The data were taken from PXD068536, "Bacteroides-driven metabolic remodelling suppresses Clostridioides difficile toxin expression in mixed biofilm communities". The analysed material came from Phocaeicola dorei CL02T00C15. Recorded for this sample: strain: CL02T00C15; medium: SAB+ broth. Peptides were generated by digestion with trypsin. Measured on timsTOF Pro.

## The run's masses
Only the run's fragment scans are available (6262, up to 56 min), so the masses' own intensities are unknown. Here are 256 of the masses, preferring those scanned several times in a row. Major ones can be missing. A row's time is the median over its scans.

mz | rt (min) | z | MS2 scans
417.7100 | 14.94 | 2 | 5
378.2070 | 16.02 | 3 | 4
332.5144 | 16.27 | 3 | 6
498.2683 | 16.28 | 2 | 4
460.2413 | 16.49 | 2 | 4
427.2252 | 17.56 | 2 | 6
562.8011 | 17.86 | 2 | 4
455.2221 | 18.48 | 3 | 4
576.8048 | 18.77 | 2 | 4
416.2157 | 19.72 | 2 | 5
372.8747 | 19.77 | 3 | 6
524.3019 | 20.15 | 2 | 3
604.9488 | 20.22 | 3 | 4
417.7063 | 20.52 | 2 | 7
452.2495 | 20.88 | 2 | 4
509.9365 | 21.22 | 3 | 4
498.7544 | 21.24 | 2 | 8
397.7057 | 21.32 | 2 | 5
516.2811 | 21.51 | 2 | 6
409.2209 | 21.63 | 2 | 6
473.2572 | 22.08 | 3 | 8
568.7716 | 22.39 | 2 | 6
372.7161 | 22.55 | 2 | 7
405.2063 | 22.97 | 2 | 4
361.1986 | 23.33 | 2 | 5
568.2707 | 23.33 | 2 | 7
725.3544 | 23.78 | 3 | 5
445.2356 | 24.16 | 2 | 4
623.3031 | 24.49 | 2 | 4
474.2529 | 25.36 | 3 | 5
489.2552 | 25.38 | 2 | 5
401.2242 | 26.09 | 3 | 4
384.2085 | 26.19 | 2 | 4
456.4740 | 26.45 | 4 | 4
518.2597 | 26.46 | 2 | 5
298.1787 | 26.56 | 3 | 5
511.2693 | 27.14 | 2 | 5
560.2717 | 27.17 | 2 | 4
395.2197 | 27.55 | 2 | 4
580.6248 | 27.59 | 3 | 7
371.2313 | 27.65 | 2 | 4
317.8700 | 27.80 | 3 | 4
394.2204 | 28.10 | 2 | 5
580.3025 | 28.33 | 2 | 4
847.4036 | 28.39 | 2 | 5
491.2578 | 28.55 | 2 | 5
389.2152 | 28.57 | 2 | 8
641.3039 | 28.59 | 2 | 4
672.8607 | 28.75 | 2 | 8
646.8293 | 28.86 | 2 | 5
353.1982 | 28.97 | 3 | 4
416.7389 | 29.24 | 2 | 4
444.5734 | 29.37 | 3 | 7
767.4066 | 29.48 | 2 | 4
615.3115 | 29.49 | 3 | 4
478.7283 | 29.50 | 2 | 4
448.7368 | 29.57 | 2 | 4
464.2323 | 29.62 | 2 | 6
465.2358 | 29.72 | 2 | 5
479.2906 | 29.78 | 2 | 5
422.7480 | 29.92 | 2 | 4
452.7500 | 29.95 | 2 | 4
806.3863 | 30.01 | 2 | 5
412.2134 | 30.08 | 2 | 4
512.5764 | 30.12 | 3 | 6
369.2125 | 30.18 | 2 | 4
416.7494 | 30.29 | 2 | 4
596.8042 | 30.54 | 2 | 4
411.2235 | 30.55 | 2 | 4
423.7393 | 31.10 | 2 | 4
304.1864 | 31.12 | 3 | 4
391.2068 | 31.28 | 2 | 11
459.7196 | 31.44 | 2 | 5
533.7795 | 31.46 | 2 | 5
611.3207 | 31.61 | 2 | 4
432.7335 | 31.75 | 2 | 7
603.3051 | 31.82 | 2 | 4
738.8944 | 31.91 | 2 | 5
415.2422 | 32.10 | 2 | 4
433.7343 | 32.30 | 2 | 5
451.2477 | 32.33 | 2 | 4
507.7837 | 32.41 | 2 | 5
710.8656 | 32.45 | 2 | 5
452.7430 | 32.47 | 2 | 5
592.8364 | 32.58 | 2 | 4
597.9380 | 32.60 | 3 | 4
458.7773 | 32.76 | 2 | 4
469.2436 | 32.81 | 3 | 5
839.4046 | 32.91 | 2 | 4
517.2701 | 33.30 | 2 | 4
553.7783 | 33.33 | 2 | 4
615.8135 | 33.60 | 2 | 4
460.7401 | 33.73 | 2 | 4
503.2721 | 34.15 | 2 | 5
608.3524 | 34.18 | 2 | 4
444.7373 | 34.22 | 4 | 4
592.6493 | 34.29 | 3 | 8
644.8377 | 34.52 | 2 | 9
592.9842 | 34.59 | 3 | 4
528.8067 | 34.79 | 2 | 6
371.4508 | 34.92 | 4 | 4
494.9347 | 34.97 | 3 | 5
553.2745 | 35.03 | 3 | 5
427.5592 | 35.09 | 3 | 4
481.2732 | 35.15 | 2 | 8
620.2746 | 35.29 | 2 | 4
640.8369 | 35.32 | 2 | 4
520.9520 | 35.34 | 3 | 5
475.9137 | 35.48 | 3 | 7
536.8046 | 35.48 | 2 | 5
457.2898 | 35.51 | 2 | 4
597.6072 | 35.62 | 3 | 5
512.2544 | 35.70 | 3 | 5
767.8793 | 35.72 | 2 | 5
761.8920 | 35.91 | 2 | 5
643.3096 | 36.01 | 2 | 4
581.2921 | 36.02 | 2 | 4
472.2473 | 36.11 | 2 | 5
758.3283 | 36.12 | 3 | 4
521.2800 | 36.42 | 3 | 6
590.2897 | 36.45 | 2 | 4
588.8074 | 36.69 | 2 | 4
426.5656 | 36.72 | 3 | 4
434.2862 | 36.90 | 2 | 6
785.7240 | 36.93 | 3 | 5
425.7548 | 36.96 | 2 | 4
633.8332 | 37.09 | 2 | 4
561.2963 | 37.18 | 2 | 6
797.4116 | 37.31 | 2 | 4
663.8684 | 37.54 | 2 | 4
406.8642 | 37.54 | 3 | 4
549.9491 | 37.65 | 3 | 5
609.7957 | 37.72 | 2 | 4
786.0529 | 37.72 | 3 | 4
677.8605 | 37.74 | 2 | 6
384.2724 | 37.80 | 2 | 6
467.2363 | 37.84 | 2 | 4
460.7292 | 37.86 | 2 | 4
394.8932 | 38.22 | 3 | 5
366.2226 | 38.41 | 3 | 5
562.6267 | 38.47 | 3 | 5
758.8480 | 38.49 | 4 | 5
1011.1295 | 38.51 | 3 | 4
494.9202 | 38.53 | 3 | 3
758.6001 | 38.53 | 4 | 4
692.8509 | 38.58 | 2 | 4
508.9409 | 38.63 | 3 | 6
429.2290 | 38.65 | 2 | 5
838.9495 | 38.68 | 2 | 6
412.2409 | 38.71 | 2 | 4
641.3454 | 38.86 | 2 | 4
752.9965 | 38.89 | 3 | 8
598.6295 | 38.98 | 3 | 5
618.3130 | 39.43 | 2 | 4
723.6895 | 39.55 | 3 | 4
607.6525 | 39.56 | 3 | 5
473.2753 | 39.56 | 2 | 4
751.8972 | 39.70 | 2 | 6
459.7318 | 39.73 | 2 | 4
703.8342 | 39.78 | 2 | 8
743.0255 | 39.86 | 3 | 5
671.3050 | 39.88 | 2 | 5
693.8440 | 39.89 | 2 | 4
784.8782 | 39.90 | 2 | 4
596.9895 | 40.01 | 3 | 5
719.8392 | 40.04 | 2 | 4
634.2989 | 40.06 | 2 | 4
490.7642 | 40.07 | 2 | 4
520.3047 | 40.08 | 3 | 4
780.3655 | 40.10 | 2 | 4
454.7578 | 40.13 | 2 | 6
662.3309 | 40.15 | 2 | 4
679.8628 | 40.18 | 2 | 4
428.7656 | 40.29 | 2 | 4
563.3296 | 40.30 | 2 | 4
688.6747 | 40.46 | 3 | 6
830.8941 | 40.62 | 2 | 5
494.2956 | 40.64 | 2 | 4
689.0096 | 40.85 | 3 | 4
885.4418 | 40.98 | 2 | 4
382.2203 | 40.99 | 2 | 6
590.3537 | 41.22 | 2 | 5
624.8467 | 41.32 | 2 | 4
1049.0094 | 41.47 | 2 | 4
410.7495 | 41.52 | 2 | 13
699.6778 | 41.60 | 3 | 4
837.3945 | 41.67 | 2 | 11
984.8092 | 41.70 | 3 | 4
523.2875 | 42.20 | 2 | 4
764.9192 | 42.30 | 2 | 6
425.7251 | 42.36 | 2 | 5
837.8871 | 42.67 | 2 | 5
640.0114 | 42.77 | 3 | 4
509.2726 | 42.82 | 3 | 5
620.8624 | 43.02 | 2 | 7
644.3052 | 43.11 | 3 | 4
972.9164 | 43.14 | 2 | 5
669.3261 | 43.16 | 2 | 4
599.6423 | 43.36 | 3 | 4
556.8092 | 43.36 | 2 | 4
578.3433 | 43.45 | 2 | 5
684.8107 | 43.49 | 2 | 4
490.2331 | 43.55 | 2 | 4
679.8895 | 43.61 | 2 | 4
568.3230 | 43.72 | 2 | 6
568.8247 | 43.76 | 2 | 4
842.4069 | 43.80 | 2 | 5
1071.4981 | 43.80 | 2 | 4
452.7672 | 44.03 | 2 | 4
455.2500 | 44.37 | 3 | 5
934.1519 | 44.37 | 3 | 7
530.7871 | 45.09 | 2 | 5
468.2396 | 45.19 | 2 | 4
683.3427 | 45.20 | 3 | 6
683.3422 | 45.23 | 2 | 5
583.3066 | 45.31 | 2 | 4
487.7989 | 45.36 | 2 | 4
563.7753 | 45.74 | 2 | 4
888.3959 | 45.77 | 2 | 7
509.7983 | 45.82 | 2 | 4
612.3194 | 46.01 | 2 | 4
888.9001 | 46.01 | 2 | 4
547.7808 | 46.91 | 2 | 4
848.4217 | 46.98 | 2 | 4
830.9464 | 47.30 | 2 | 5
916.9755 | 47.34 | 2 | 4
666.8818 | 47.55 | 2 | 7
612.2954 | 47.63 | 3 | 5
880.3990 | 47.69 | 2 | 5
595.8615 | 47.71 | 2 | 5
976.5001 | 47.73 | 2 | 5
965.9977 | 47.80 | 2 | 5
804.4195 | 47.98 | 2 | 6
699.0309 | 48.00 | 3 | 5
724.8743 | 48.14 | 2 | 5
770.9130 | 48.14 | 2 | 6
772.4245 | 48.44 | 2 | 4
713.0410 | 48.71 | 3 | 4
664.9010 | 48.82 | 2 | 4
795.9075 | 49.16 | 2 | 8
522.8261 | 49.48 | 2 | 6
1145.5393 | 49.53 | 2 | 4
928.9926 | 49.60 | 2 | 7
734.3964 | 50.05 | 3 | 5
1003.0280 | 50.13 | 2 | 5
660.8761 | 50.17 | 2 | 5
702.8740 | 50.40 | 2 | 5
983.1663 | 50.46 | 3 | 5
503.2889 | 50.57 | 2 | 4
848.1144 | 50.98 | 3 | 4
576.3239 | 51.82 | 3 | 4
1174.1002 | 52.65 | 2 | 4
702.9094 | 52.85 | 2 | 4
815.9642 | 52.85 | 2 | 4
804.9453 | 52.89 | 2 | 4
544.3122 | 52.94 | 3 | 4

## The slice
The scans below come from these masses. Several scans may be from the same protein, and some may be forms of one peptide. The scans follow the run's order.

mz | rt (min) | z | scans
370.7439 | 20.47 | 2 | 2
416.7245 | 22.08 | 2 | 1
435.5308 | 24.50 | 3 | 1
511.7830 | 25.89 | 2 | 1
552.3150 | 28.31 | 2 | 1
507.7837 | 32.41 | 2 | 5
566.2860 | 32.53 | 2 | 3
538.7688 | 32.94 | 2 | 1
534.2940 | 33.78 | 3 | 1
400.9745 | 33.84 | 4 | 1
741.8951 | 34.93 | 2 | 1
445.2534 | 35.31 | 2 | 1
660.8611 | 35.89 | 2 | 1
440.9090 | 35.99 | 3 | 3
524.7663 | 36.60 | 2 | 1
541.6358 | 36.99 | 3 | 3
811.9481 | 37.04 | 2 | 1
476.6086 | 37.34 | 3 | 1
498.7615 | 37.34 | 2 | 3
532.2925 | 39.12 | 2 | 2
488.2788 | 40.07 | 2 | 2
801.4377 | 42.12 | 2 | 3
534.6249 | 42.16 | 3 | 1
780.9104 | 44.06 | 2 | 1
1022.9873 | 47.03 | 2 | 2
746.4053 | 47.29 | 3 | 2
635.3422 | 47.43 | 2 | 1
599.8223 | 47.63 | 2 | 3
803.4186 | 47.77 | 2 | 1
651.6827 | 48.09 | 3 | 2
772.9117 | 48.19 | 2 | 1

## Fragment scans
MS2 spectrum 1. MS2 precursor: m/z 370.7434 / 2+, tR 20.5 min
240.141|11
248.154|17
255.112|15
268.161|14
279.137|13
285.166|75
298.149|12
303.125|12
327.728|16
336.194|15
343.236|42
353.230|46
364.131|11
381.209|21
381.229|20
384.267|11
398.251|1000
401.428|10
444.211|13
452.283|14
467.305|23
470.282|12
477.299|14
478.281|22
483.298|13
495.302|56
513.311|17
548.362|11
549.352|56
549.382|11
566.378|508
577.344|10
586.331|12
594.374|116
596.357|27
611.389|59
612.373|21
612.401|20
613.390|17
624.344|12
Best match: RAGLPVK
Confidence: 0.85
Runners-up: something else (0.15)
Peak labels: 248.154: b(5)^2, 285.166: b(3), 343.236: y(3), 381.229: b(4)-NH3, 398.251: b(4), 467.305: a(5), 477.299: b(5)-H2O, 478.281: b(5)-NH3, 495.302: b(5), 566.378: a(6), 577.344: b(6)-NH3, 594.374: b(6)

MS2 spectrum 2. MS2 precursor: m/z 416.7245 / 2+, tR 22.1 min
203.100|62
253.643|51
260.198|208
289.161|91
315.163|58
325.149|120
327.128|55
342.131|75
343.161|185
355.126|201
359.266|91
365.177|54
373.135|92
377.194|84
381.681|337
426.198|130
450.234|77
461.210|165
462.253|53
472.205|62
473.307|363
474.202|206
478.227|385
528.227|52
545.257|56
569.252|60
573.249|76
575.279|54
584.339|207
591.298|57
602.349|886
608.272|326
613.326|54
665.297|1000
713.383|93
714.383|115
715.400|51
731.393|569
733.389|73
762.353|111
Best match: TEENVLK
Confidence: 0.99
Peak labels: 203.100: a(2), 260.198: y(2), 325.149: internal ENV-H2O, 342.131: b(3)-H2O, 343.161: internal ENV, 355.126: internal EEN-H2O, 359.266: y(3), 373.135: internal EEN, 472.205: internal EENV, 473.307: y(4), 545.257: a(5), 573.249: b(5), 584.339: y(5)-H2O, 602.349: y(5), 713.383: y(6)-H2O, 731.393: y(6)

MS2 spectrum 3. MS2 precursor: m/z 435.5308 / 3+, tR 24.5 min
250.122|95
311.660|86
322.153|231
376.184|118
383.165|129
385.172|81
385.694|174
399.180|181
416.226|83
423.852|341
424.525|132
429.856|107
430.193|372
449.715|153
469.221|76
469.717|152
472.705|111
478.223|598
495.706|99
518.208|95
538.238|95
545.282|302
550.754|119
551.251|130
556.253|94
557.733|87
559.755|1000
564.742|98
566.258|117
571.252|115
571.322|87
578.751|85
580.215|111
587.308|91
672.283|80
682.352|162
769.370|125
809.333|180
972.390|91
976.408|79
Best match: WYGESHGGFHK
Confidence: 0.99
Peak labels: 322.153: a(2), 376.184: y(7)-H2O^2, 399.180: internal HGGF, 429.856: precursor-NH3^3, 449.715: y(8)^2, 469.221: y(9)-H2O^2, 469.717: y(9)-NH3^2, 478.223: y(9)^2, 518.208: b(4)-H2O, 545.282: y(5), 550.754: y(10)-H2O^2, 551.251: y(10)-NH3^2, 559.755: y(10)^2, 682.352: y(6), 769.370: y(7)

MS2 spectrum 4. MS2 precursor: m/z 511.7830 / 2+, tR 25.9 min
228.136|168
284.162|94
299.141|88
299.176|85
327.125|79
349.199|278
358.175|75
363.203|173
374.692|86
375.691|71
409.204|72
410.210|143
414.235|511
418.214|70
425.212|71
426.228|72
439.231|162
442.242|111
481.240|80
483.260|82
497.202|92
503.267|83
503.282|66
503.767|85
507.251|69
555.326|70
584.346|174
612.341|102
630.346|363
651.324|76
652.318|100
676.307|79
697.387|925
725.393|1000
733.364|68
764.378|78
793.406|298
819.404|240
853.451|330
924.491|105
Best match: TKYPDLTGK
Confidence: 0.90
Peak labels: 410.210: b(7)^2, 503.267: precursor-NH3^2, 503.767: precursor-NH3^2 13C, 612.341: y(6)-H2O, 630.346: y(6), 793.406: y(7)

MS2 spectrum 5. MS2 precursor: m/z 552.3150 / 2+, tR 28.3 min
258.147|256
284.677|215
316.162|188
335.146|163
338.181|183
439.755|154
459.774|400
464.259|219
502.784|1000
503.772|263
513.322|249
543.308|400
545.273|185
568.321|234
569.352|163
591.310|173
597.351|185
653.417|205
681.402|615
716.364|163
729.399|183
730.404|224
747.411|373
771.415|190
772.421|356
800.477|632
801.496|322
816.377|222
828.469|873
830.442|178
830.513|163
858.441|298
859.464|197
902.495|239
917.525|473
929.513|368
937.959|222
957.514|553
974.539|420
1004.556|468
Best match: VSGIRPAFEK
Confidence: 0.99
Peak labels: 258.147: y(2)-H2O, 316.162: internal PAF, 502.784: y(9)^2, 513.322: b(5), 543.308: precursor-H2O^2, 591.310: y(5), 681.402: b(7), 729.399: y(6)-H2O, 747.411: y(6), 800.477: a(8), 828.469: b(8), 917.525: y(8), 929.513: a(9), 957.514: b(9), 1004.556: y(9)

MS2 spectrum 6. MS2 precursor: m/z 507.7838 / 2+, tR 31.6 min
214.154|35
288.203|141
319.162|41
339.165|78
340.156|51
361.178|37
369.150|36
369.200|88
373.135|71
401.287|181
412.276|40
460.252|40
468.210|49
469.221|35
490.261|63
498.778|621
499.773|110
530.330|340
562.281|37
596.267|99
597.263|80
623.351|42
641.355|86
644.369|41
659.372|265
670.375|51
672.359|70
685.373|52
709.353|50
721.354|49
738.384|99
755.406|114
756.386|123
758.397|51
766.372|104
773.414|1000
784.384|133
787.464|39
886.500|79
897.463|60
Best match: QINEEIIR
Confidence: 0.99
Peak labels: 214.154: a(2), 288.203: y(2), 339.165: b(3)-NH3, 373.135: internal NEE, 401.287: y(3), 468.210: b(4)-NH3, 498.778: precursor-H2O^2, 530.330: y(4), 596.267: b(5)-H2O, 641.355: y(5)-H2O, 659.372: y(5), 709.353: b(6)-H2O, 755.406: y(6)-H2O, 756.386: y(6)-NH3, 773.414: y(6), 886.500: y(7)

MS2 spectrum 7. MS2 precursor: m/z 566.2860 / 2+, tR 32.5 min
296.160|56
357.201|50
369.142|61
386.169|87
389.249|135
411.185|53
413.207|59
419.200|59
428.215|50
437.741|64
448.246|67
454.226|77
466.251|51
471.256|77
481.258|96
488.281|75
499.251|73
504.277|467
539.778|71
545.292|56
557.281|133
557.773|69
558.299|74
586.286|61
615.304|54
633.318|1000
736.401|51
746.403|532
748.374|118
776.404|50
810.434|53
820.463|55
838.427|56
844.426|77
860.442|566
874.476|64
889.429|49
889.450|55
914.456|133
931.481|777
Best match: AEANLEDTLR
Confidence: 0.99
Peak labels: 369.142: b(4)-NH3, 386.169: b(4), 389.249: y(3), 428.215: internal EANL, 466.251: y(8)^2, 471.256: a(5), 499.251: b(5), 504.277: y(4), 557.281: precursor-H2O^2, 557.773: precursor-NH3^2, 615.304: y(5)-H2O, 633.318: y(5), 746.403: y(6), 860.442: y(7), 914.456: y(8)-NH3, 931.481: y(8)

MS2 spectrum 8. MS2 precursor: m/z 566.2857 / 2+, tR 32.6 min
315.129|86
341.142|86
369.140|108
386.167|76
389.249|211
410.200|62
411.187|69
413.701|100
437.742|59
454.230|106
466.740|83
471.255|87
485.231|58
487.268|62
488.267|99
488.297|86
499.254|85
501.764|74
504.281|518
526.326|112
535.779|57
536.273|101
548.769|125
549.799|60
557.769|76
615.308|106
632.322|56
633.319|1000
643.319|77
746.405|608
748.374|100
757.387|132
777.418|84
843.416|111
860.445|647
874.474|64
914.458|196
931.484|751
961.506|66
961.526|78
Same precursor as scan 7 and at about the same time. Recurring here: scan 7's b(4), b(5), y(3), y(4), y(5), y(6), y(7) and y(8).
Best match: AEANLEDTLR
Confidence: 0.99
Peak labels: 315.129: internal EAN, 369.140: b(4)-NH3, 386.167: b(4), 389.249: y(3), 471.255: a(5), 499.254: b(5), 504.281: y(4), 557.769: precursor-NH3^2, 615.308: y(5)-H2O, 633.319: y(5), 746.405: y(6), 843.416: y(7)-NH3, 860.445: y(7), 914.458: y(8)-NH3, 931.484: y(8)

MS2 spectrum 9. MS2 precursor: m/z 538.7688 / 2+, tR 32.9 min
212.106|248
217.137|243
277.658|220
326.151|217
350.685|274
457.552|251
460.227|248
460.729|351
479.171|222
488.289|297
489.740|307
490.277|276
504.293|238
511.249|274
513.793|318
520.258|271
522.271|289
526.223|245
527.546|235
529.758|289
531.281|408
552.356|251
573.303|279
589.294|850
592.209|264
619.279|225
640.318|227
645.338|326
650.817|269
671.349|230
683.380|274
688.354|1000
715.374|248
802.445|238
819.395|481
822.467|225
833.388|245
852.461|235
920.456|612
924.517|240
Best match: GVTMVDEGIR
Confidence: 0.90
Peak labels: 460.729: y(8)^2, 589.294: y(5), 671.349: y(6)-NH3, 688.354: y(6), 819.395: y(7), 920.456: y(8)

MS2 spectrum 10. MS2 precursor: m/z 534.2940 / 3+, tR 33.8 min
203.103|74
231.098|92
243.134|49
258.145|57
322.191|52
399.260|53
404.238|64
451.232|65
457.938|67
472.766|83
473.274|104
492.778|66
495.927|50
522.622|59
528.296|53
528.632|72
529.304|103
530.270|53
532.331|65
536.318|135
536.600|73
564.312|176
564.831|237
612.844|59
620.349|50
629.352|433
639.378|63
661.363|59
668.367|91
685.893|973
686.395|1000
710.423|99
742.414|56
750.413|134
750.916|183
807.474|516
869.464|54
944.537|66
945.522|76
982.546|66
Best match: TELEALHPAHIIEK
Confidence: 0.99
Peak labels: 203.103: a(2), 231.098: b(2), 243.134: internal EL, 258.145: y(2)-H2O, 404.238: y(7)^2, 451.232: internal EALH, 472.766: y(8)^2, 528.296: precursor-H2O^3, 528.632: precursor-H2O^3 13C, 529.304: y(9)^2, 564.831: y(10)^2, 620.349: y(11)-H2O^2, 629.352: y(11)^2, 639.378: y(5), 661.363: internal PAHIIE, 685.893: y(12)^2, 686.395: y(12)^2 13C, 710.423: y(6), 750.413: y(13)^2, 750.916: y(13)^2 13C, 807.474: y(7), 944.537: y(8)

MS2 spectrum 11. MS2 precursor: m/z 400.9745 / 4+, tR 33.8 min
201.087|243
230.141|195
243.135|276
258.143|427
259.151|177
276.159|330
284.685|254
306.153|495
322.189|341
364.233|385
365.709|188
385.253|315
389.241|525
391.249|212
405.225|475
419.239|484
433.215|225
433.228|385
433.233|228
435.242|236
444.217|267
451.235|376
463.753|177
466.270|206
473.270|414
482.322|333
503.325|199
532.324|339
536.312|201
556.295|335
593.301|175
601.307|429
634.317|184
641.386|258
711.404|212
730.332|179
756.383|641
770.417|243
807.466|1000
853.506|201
Best match: TELEALHPAHIIEK
Confidence: 0.60
Runners-up: something else (0.40)
Peak labels: 258.143: y(2)-H2O, 276.159: y(2), 389.241: y(3), 807.466: y(7)

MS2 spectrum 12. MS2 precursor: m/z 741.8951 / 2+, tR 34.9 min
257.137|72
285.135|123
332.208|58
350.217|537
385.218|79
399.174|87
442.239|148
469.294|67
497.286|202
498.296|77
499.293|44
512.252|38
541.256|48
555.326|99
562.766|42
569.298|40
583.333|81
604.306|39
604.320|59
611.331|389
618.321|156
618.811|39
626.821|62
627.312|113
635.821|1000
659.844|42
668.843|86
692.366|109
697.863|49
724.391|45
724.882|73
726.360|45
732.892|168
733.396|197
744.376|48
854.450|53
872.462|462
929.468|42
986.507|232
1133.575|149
Best match: MSPLIKSDSLYTK
Confidence: 0.30
Runners-up: something else (0.70)
Peak labels: 611.331: y(5), 618.321: b(11)^2, 659.844: b(12)-H2O^2, 668.843: b(12)^2, 726.360: y(6), 732.892: precursor-H2O^2, 733.396: precursor-NH3^2, 854.450: b(8)-H2O, 872.462: b(8)

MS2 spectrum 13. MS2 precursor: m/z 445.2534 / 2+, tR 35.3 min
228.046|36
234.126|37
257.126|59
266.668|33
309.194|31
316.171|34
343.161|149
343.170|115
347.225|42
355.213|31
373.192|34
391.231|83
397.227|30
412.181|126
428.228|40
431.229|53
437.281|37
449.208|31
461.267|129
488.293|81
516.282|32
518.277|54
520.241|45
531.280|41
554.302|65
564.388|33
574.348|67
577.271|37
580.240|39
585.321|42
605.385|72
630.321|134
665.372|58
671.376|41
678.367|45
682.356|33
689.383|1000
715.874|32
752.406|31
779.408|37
Best match: SIDINSLK
Confidence: 0.99
Peak labels: 347.225: y(3), 461.267: y(4), 574.348: y(5), 671.376: y(6)-H2O, 689.383: y(6)

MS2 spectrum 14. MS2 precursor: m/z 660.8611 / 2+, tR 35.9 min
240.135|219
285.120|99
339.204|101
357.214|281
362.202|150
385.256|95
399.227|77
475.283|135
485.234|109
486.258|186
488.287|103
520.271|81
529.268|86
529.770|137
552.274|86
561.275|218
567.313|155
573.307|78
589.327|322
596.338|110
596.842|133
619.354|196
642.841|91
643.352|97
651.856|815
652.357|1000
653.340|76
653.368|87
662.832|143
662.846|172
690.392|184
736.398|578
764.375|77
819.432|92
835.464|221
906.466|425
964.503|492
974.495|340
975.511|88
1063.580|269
Best match: EKVEVFNIGTGK
Confidence: 0.99
Peak labels: 240.135: b(2)-H2O, 339.204: b(3)-H2O, 357.214: b(3), 362.202: y(4), 475.283: y(5), 486.258: b(4), 567.313: b(5)-H2O, 589.327: y(6), 596.338: y(11)^2, 596.842: y(11)^2 13C, 651.856: precursor-H2O^2, 652.357: precursor-NH3^2, 736.398: y(7), 835.464: y(8), 964.503: y(9), 1063.580: y(10)

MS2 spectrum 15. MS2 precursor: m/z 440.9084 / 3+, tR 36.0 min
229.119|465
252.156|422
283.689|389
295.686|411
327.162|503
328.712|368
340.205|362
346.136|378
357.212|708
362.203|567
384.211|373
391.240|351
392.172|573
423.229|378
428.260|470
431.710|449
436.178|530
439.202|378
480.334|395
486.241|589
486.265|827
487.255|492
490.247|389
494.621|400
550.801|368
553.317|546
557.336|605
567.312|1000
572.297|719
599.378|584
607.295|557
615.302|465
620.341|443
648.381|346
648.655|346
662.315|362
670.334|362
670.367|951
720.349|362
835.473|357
Same neutral mass as scan 14, at another charge and at about the same time. The peaks in common include that scan's b(3), b(4), y(4) and y(8).
Best match: EKVEVFNIGTGK
Confidence: 0.80
Runners-up: something else (0.20)
Peak labels: 357.212: b(3), 362.203: y(4), 486.265: b(4), 567.312: b(5)-H2O, 572.297: y(6)-NH3, 835.473: y(8)

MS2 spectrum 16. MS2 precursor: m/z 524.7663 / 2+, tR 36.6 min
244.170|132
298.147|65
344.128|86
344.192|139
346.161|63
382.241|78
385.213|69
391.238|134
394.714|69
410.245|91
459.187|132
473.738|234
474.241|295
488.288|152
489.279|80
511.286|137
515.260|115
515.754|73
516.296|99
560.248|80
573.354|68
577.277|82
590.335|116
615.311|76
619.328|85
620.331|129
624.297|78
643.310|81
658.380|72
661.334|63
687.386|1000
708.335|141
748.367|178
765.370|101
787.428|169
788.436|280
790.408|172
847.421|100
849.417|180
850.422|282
Best match: EMTPAQLMK
Confidence: 0.98
Peak labels: 344.128: b(3)-H2O, 344.192: y(6)^2, 391.238: y(3), 394.714: y(7)^2, 459.187: b(4), 515.754: precursor-H2O^2, 590.335: y(5), 687.386: y(6), 788.436: y(7)

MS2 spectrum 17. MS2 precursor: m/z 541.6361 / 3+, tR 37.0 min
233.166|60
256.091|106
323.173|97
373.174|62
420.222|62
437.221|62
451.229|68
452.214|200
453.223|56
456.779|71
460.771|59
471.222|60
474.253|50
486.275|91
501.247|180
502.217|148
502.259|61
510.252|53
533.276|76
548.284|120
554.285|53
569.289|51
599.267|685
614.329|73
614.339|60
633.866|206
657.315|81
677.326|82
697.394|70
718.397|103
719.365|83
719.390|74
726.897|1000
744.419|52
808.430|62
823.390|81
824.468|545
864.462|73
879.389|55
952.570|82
Best match: AVGESVQKPLLYYR
Confidence: 0.90
Peak labels: 373.174: internal VGES, 501.247: y(3), 614.329: y(4), 633.866: y(10)^2, 726.897: y(12)^2, 824.468: y(6), 952.570: y(7)

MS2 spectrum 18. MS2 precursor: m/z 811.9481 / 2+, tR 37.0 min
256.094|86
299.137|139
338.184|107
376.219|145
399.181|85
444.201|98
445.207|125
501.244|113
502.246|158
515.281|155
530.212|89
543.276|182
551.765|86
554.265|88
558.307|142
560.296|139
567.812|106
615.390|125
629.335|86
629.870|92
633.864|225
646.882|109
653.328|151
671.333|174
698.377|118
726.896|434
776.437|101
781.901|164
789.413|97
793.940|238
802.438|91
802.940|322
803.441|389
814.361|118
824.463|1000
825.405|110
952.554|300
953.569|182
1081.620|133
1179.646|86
Same neutral mass as scan 17, at another charge and at about the same time. The peaks in common include that scan's y(3), y(6), y(7), y(10)^2 and y(12)^2.
Best match: AVGESVQKPLLYYR
Confidence: 0.99
Peak labels: 338.184: y(2), 444.201: b(5), 501.244: y(3), 515.281: a(6), 543.276: b(6), 633.864: y(10)^2, 653.328: b(7)-H2O, 671.333: b(7), 698.377: y(11)^2, 726.896: y(12)^2, 776.437: y(13)^2, 802.940: precursor-H2O^2, 803.441: precursor-NH3^2, 824.463: y(6), 952.554: y(7)

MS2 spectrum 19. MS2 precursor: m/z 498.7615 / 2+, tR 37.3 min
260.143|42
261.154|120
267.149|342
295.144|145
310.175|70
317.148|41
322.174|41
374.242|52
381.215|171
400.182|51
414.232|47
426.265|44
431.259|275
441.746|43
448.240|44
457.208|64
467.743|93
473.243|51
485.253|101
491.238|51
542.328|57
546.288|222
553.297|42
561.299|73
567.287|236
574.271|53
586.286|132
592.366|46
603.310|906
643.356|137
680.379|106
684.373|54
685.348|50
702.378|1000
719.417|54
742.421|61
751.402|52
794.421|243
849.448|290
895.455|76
Best match: FFVGN(deam)GINK
Confidence: 0.98
Peak labels: 261.154: y(2), 267.149: a(2), 295.144: b(2), 374.242: y(3), 400.182: internal N(deam)GIN, 414.232: y(4)-NH3, 431.259: y(4), 546.288: y(5), 586.286: y(6)-NH3, 603.310: y(6), 685.348: y(7)-NH3, 702.378: y(7), 849.448: y(8)

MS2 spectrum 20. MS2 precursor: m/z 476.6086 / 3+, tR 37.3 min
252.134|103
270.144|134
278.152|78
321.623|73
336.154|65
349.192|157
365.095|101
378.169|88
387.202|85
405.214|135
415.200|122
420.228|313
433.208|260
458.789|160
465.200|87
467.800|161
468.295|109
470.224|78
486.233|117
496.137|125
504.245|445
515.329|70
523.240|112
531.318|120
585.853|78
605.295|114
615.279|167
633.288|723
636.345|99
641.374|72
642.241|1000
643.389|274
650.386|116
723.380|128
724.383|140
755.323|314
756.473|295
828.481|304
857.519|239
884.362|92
Best match: GAETLKPSIDLVGK
Confidence: 0.90
Peak labels: 349.192: b(7)^2, 531.318: y(5), 585.853: y(11)^2, 641.374: y(12)-H2O^2, 650.386: y(12)^2, 828.481: y(8)

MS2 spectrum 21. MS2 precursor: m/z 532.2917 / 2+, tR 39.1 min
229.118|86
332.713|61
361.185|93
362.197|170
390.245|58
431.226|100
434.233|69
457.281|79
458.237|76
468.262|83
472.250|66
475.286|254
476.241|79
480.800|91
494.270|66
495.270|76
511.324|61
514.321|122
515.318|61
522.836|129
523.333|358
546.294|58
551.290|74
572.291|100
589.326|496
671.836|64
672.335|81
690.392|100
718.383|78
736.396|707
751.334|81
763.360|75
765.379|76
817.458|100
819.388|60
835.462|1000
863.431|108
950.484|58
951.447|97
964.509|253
Compared with scan 14, the neutral mass is about 257.14 Da lighter. Recurring here: scan 14's y(4), y(5), y(6), y(7), y(8) and y(9). Moved by the same mass: that scan's b(4) to 229.118 (b(2) here).
Best match: VEVFNIGTGK
Confidence: 0.99
Peak labels: 229.118: b(2), 361.185: internal VFN, 362.197: y(4), 457.281: y(5)-H2O, 475.286: y(5), 589.326: y(6), 718.383: y(7)-H2O, 736.396: y(7), 817.458: y(8)-H2O, 835.462: y(8), 964.509: y(9)

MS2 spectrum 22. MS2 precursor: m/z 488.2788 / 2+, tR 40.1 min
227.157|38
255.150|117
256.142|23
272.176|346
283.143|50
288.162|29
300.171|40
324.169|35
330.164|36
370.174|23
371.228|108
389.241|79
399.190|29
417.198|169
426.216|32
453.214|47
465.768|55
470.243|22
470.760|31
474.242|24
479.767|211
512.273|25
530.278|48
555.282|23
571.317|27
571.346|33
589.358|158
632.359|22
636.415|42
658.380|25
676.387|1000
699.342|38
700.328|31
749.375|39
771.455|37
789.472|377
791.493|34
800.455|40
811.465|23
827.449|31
Best match: no peptide assigned

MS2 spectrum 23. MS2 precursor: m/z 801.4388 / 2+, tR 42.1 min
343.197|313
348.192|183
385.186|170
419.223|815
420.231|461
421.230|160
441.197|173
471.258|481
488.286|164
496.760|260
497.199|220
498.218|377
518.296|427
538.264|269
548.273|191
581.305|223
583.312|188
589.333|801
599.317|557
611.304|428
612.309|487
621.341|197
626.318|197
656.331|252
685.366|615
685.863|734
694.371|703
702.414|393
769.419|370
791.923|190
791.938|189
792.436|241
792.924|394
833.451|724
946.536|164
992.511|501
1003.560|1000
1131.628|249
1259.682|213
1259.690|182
Best match: TLQQQGIMIAVASNK
Confidence: 0.99
Peak labels: 343.197: b(3), 348.192: y(3), 385.186: internal QQQ, 419.223: y(4), 471.258: b(4), 518.296: y(5), 581.305: b(5)-H2O, 589.333: y(6), 599.317: b(5), 621.341: y(12)-H2O^2, 656.331: b(6), 685.366: y(13)-H2O^2, 685.863: y(13)-NH3^2, 694.371: y(13)^2, 702.414: y(7), 769.419: b(7), 792.436: precursor-H2O^2, 792.924: precursor-NH3^2, 833.451: y(8), 946.536: y(9), 1003.560: y(10), 1131.628: y(11), 1259.682: y(12)

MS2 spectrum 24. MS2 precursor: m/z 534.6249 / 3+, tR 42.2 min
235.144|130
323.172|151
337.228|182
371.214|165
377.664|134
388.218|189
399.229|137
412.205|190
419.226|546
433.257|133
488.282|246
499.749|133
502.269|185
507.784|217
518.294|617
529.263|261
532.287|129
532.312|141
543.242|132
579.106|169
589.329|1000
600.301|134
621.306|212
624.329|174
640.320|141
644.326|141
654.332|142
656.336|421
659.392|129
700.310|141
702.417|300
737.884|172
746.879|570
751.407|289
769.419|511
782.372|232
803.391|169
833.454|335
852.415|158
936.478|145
The same neutral mass as scan 23, at another charge and at about the same time. The peaks in common include that scan's b(6), b(7), y(4), y(5), y(6), y(7) and y(8).
Best match: TLQQQGIMIAVASNK
Confidence: 0.90
Peak labels: 419.226: y(4), 518.294: y(5), 589.329: y(6), 656.336: b(6), 702.417: y(7), 751.407: b(7)-H2O, 769.419: b(7), 833.454: y(8)

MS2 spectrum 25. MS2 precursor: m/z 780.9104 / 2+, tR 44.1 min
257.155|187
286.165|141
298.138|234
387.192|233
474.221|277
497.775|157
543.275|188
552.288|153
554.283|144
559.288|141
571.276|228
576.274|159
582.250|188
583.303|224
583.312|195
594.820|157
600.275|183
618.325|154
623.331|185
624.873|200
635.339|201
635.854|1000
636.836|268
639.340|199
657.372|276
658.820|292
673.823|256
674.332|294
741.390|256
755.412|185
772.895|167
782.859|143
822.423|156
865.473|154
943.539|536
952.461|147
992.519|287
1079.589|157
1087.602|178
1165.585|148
Best match: DTVASGSPINAIM(ox)LR
Confidence: 0.90
Peak labels: 298.138: b(3)-H2O, 387.192: b(4), 474.221: b(5), 623.331: y(12)^2, 943.539: y(8), 1087.602: y(10)

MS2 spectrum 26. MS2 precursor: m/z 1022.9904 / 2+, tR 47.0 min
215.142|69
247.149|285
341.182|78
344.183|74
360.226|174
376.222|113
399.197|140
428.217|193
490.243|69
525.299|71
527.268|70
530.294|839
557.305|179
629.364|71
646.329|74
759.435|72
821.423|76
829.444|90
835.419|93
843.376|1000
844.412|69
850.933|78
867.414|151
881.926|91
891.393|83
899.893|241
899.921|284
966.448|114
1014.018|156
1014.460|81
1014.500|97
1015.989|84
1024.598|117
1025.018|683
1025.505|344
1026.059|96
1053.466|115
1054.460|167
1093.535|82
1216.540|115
Best match: FVIPTAEAYGEYM(ox)PEGVR
Confidence: 0.90
Peak labels: 360.226: b(3), 557.305: y(5), 629.364: b(6), 829.444: b(8), 843.376: y(15)^2, 867.414: y(7), 891.393: y(16)-NH3^2, 899.921: y(16)^2, 1014.460: precursor-NH3^2, 1053.466: y(9), 1216.540: y(10)

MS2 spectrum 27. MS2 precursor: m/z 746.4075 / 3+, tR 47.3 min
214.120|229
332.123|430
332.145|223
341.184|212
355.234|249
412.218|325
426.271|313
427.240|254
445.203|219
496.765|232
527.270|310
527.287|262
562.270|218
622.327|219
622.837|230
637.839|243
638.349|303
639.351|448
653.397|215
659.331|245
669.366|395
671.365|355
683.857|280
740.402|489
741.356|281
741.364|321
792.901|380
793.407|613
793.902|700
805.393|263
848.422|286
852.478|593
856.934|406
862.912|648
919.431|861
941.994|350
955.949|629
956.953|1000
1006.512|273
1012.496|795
Best match: IIQAVQPDEIYNLAAQSHVK
Confidence: 0.90
Peak labels: 355.234: b(3), 426.271: b(4), 427.240: y(8)^2, 653.397: b(6), 669.366: y(6), 740.402: y(7), 792.901: y(14)^2, 793.407: y(14)^2 13C, 793.902: y(14)^2 13C2, 848.422: y(15)-NH3^2, 856.934: y(15)^2, 941.994: y(17)^2

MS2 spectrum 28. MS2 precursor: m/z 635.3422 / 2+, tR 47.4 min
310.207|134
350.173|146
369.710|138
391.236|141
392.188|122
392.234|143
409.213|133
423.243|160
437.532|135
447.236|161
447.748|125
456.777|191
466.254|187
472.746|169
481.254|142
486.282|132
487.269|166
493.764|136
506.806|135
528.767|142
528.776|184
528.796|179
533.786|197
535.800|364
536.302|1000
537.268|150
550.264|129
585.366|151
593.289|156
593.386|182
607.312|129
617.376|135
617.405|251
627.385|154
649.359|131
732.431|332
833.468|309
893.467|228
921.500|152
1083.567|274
Best match: VSSYTDLILMK
Confidence: 0.99
Peak labels: 391.236: y(3), 533.786: y(9)-NH3^2, 617.405: y(5), 732.431: y(6), 833.468: y(7), 1083.567: y(9)

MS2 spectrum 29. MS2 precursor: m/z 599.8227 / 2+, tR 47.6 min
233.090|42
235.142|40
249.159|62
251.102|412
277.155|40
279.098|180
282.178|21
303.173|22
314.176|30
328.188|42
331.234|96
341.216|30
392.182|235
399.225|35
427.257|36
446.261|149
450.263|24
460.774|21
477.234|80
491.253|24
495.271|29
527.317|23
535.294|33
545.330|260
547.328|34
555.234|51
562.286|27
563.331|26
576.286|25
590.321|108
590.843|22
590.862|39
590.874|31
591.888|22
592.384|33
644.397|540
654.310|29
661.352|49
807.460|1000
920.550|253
Best match: DYIYVVDLAK
Confidence: 0.99
Peak labels: 249.159: internal YI-CO, 251.102: a(2), 277.155: internal YI, 279.098: b(2), 328.188: internal VDL, 331.234: y(3), 392.182: b(3), 399.225: internal VDLA, 427.257: internal VVDL, 446.261: y(4), 460.774: y(8)^2, 477.234: internal YVVD, 527.317: y(5)-H2O, 545.330: y(5), 644.397: y(6), 654.310: b(5), 807.460: y(7), 920.550: y(8)

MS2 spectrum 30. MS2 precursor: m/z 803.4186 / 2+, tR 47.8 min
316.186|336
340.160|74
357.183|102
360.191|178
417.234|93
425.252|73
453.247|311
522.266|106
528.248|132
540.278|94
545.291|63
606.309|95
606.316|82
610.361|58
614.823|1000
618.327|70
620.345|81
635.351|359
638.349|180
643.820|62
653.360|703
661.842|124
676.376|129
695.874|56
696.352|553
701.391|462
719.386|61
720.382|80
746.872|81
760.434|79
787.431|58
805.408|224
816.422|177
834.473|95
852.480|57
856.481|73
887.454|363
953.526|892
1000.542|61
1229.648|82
Best match: ITYPMLADPTGALSR
Confidence: 0.99
Peak labels: 360.191: b(3)-H2O, 528.248: internal PMLAD, 606.309: y(12)-NH3^2, 614.823: y(12)^2, 696.352: y(13)^2, 701.391: y(7), 719.386: b(6), 746.872: y(14)^2, 816.422: y(8), 887.454: y(9), 1000.542: y(10)

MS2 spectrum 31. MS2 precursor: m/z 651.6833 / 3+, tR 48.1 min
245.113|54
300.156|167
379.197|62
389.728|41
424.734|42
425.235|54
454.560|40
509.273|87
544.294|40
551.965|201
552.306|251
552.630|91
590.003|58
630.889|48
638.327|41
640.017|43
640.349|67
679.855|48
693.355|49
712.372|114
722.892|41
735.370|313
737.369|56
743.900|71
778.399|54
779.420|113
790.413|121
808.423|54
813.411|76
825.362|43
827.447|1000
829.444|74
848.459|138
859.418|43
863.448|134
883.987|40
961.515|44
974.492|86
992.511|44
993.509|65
Best match: EGIPAKPDPSIINEIMTK
Confidence: 0.90
Peak labels: 300.156: b(3), 379.197: y(3), 424.734: y(7)^2, 509.273: internal PAKPD, 544.294: b(11)-H2O^2, 551.965: y(15)^3, 735.370: y(6), 779.420: b(15)-NH3^2, 790.413: b(8)-H2O, 808.423: b(8), 827.447: y(15)^2, 848.459: y(7), 883.987: y(16)^2, 974.492: b(10)-H2O, 992.511: b(10)

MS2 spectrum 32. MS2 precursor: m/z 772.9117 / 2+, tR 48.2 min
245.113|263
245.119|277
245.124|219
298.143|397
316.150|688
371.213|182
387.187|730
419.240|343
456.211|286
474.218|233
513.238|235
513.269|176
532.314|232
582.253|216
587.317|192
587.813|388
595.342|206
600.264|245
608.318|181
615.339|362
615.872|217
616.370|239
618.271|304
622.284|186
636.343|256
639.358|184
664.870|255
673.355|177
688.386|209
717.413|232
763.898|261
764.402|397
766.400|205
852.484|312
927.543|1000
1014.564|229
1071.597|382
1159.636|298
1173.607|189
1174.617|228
Against scan 25, this peptide measures about 16.00 Da lighter. Recurring here: that scan's b(4) and b(5). Moved by the same mass, divided by the ion's charge: scan 25's y(8) to 927.543, y(10) to 1071.597, y(12)^2 to 615.339.
Best match: DTVASGSPINAIMLR
Confidence: 0.99
Peak labels: 298.143: b(3)-H2O, 316.150: b(3), 387.187: b(4), 419.240: y(3), 456.211: b(5)-H2O, 474.218: b(5), 600.264: b(7)-H2O, 615.339: y(12)^2, 618.271: b(7), 664.870: y(13)^2, 717.413: y(6), 763.898: precursor-H2O^2, 764.402: precursor-H2O^2 13C, 927.543: y(8), 1071.597: y(10)

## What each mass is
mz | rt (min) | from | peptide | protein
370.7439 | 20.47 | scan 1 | RAGLPVK | DJ-1/PfpI family protein (A0A5C6K726)
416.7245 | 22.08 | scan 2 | TEENVLK | phosphoglycolate phosphatase (A0A5C6L8I3)
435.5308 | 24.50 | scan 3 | WYGESHGGFHK | Flavin reductase family protein (A0A858XU52)
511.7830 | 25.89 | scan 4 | TKYPDLTGK | glyA
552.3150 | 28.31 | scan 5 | VSGIRPAFEK | galE
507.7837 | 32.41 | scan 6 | QINEEIIR | galE
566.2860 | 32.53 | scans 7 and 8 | AEANLEDTLR | galE
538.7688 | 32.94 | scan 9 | GVTMVDEGIR | DUF1599 domain-containing protein (A0A076IUY6)
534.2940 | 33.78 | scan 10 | TELEALHPAHIIEK | phosphoglycolate phosphatase (A0A5C6L8I3)
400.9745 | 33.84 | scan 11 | TELEALHPAHIIEK (uncertain) | phosphoglycolate phosphatase (A0A5C6L8I3), if the peptide is right
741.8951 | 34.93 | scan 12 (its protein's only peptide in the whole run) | MSPLIKSDSLYTK (only a guess) | ATP-grasp fold amidoligase family protein (A0AA95HMK0), if the peptide is right (rests on one peptide)
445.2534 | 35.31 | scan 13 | SIDINSLK | rplM
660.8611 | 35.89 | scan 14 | EKVEVFNIGTGK | galE
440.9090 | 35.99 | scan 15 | EKVEVFNIGTGK (uncertain) | galE, if the peptide is right
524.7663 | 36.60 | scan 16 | EMTPAQLMK | rplM
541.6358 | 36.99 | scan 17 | AVGESVQKPLLYYR | galE
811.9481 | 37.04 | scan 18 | AVGESVQKPLLYYR | galE
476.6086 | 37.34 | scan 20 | GAETLKPSIDLVGK | ahpC
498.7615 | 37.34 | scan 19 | FFVGN(deam)GINK | phosphoglycolate phosphatase (A0A5C6L8I3)
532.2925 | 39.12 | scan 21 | VEVFNIGTGK | galE
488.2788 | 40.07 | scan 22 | unknown | -
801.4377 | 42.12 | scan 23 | TLQQQGIMIAVASNK | phosphoglycolate phosphatase (A0A5C6L8I3)
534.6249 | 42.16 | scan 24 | TLQQQGIMIAVASNK | phosphoglycolate phosphatase (A0A5C6L8I3)
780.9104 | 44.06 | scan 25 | DTVASGSPINAIM(ox)LR | galE
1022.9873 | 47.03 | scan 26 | FVIPTAEAYGEYM(ox)PEGVR | Peptidyl-prolyl cis-trans isomerase (A0A5C6LL87)
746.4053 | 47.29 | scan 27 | IIQAVQPDEIYNLAAQSHVK | gmd
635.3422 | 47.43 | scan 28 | VSSYTDLILMK | DUF1599 domain-containing protein (A0A076IUY6)
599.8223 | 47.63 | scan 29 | DYIYVVDLAK | galE
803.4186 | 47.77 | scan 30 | ITYPMLADPTGALSR | ahpC
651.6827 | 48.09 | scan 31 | EGIPAKPDPSIINEIMTK | phosphoglycolate phosphatase (A0A5C6L8I3)
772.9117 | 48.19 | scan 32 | DTVASGSPINAIMLR | galE

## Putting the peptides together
- Scans 2, 10, 19, 23, 24 and 31: 5 peptides of phosphoglycolate phosphatase (FSA04_07975, A0A5C6L8I3). These scans cover residues 43-51, 63-69, 98-112, 138-155 and 194-207 of its 217 residues. Scan 11 may belong here too.
- Scans 5, 6, 7, 8, 14, 17, 18, 21, 25, 29 and 32: 8 peptides of UDP-glucose 4-epimerase (galE, A0A5C6KWG7). These scans cover residues 49-58, 88-101, 157-179, 235-244, 260-271 and 320-329 of its 344 residues. Scan 15 may belong here too.
- Scans 9 and 28: 2 peptides of DUF1599 domain-containing protein (CE91St7_05650, A0A076IUY6). These scans cover residues 56-65 and 128-138 of its 180 residues.
- Scans 13 and 16: 2 peptides of Large ribosomal subunit protein uL13 (rplM, A0A076IWD9). These scans cover residues 91-99 and 146-153 of its 153 residues.
- Scans 20 and 30: 2 peptides of Alkyl hydroperoxide reductase C (ahpC, A0A076IYD0). These scans cover residues 93-107 and 174-187 of its 188 residues.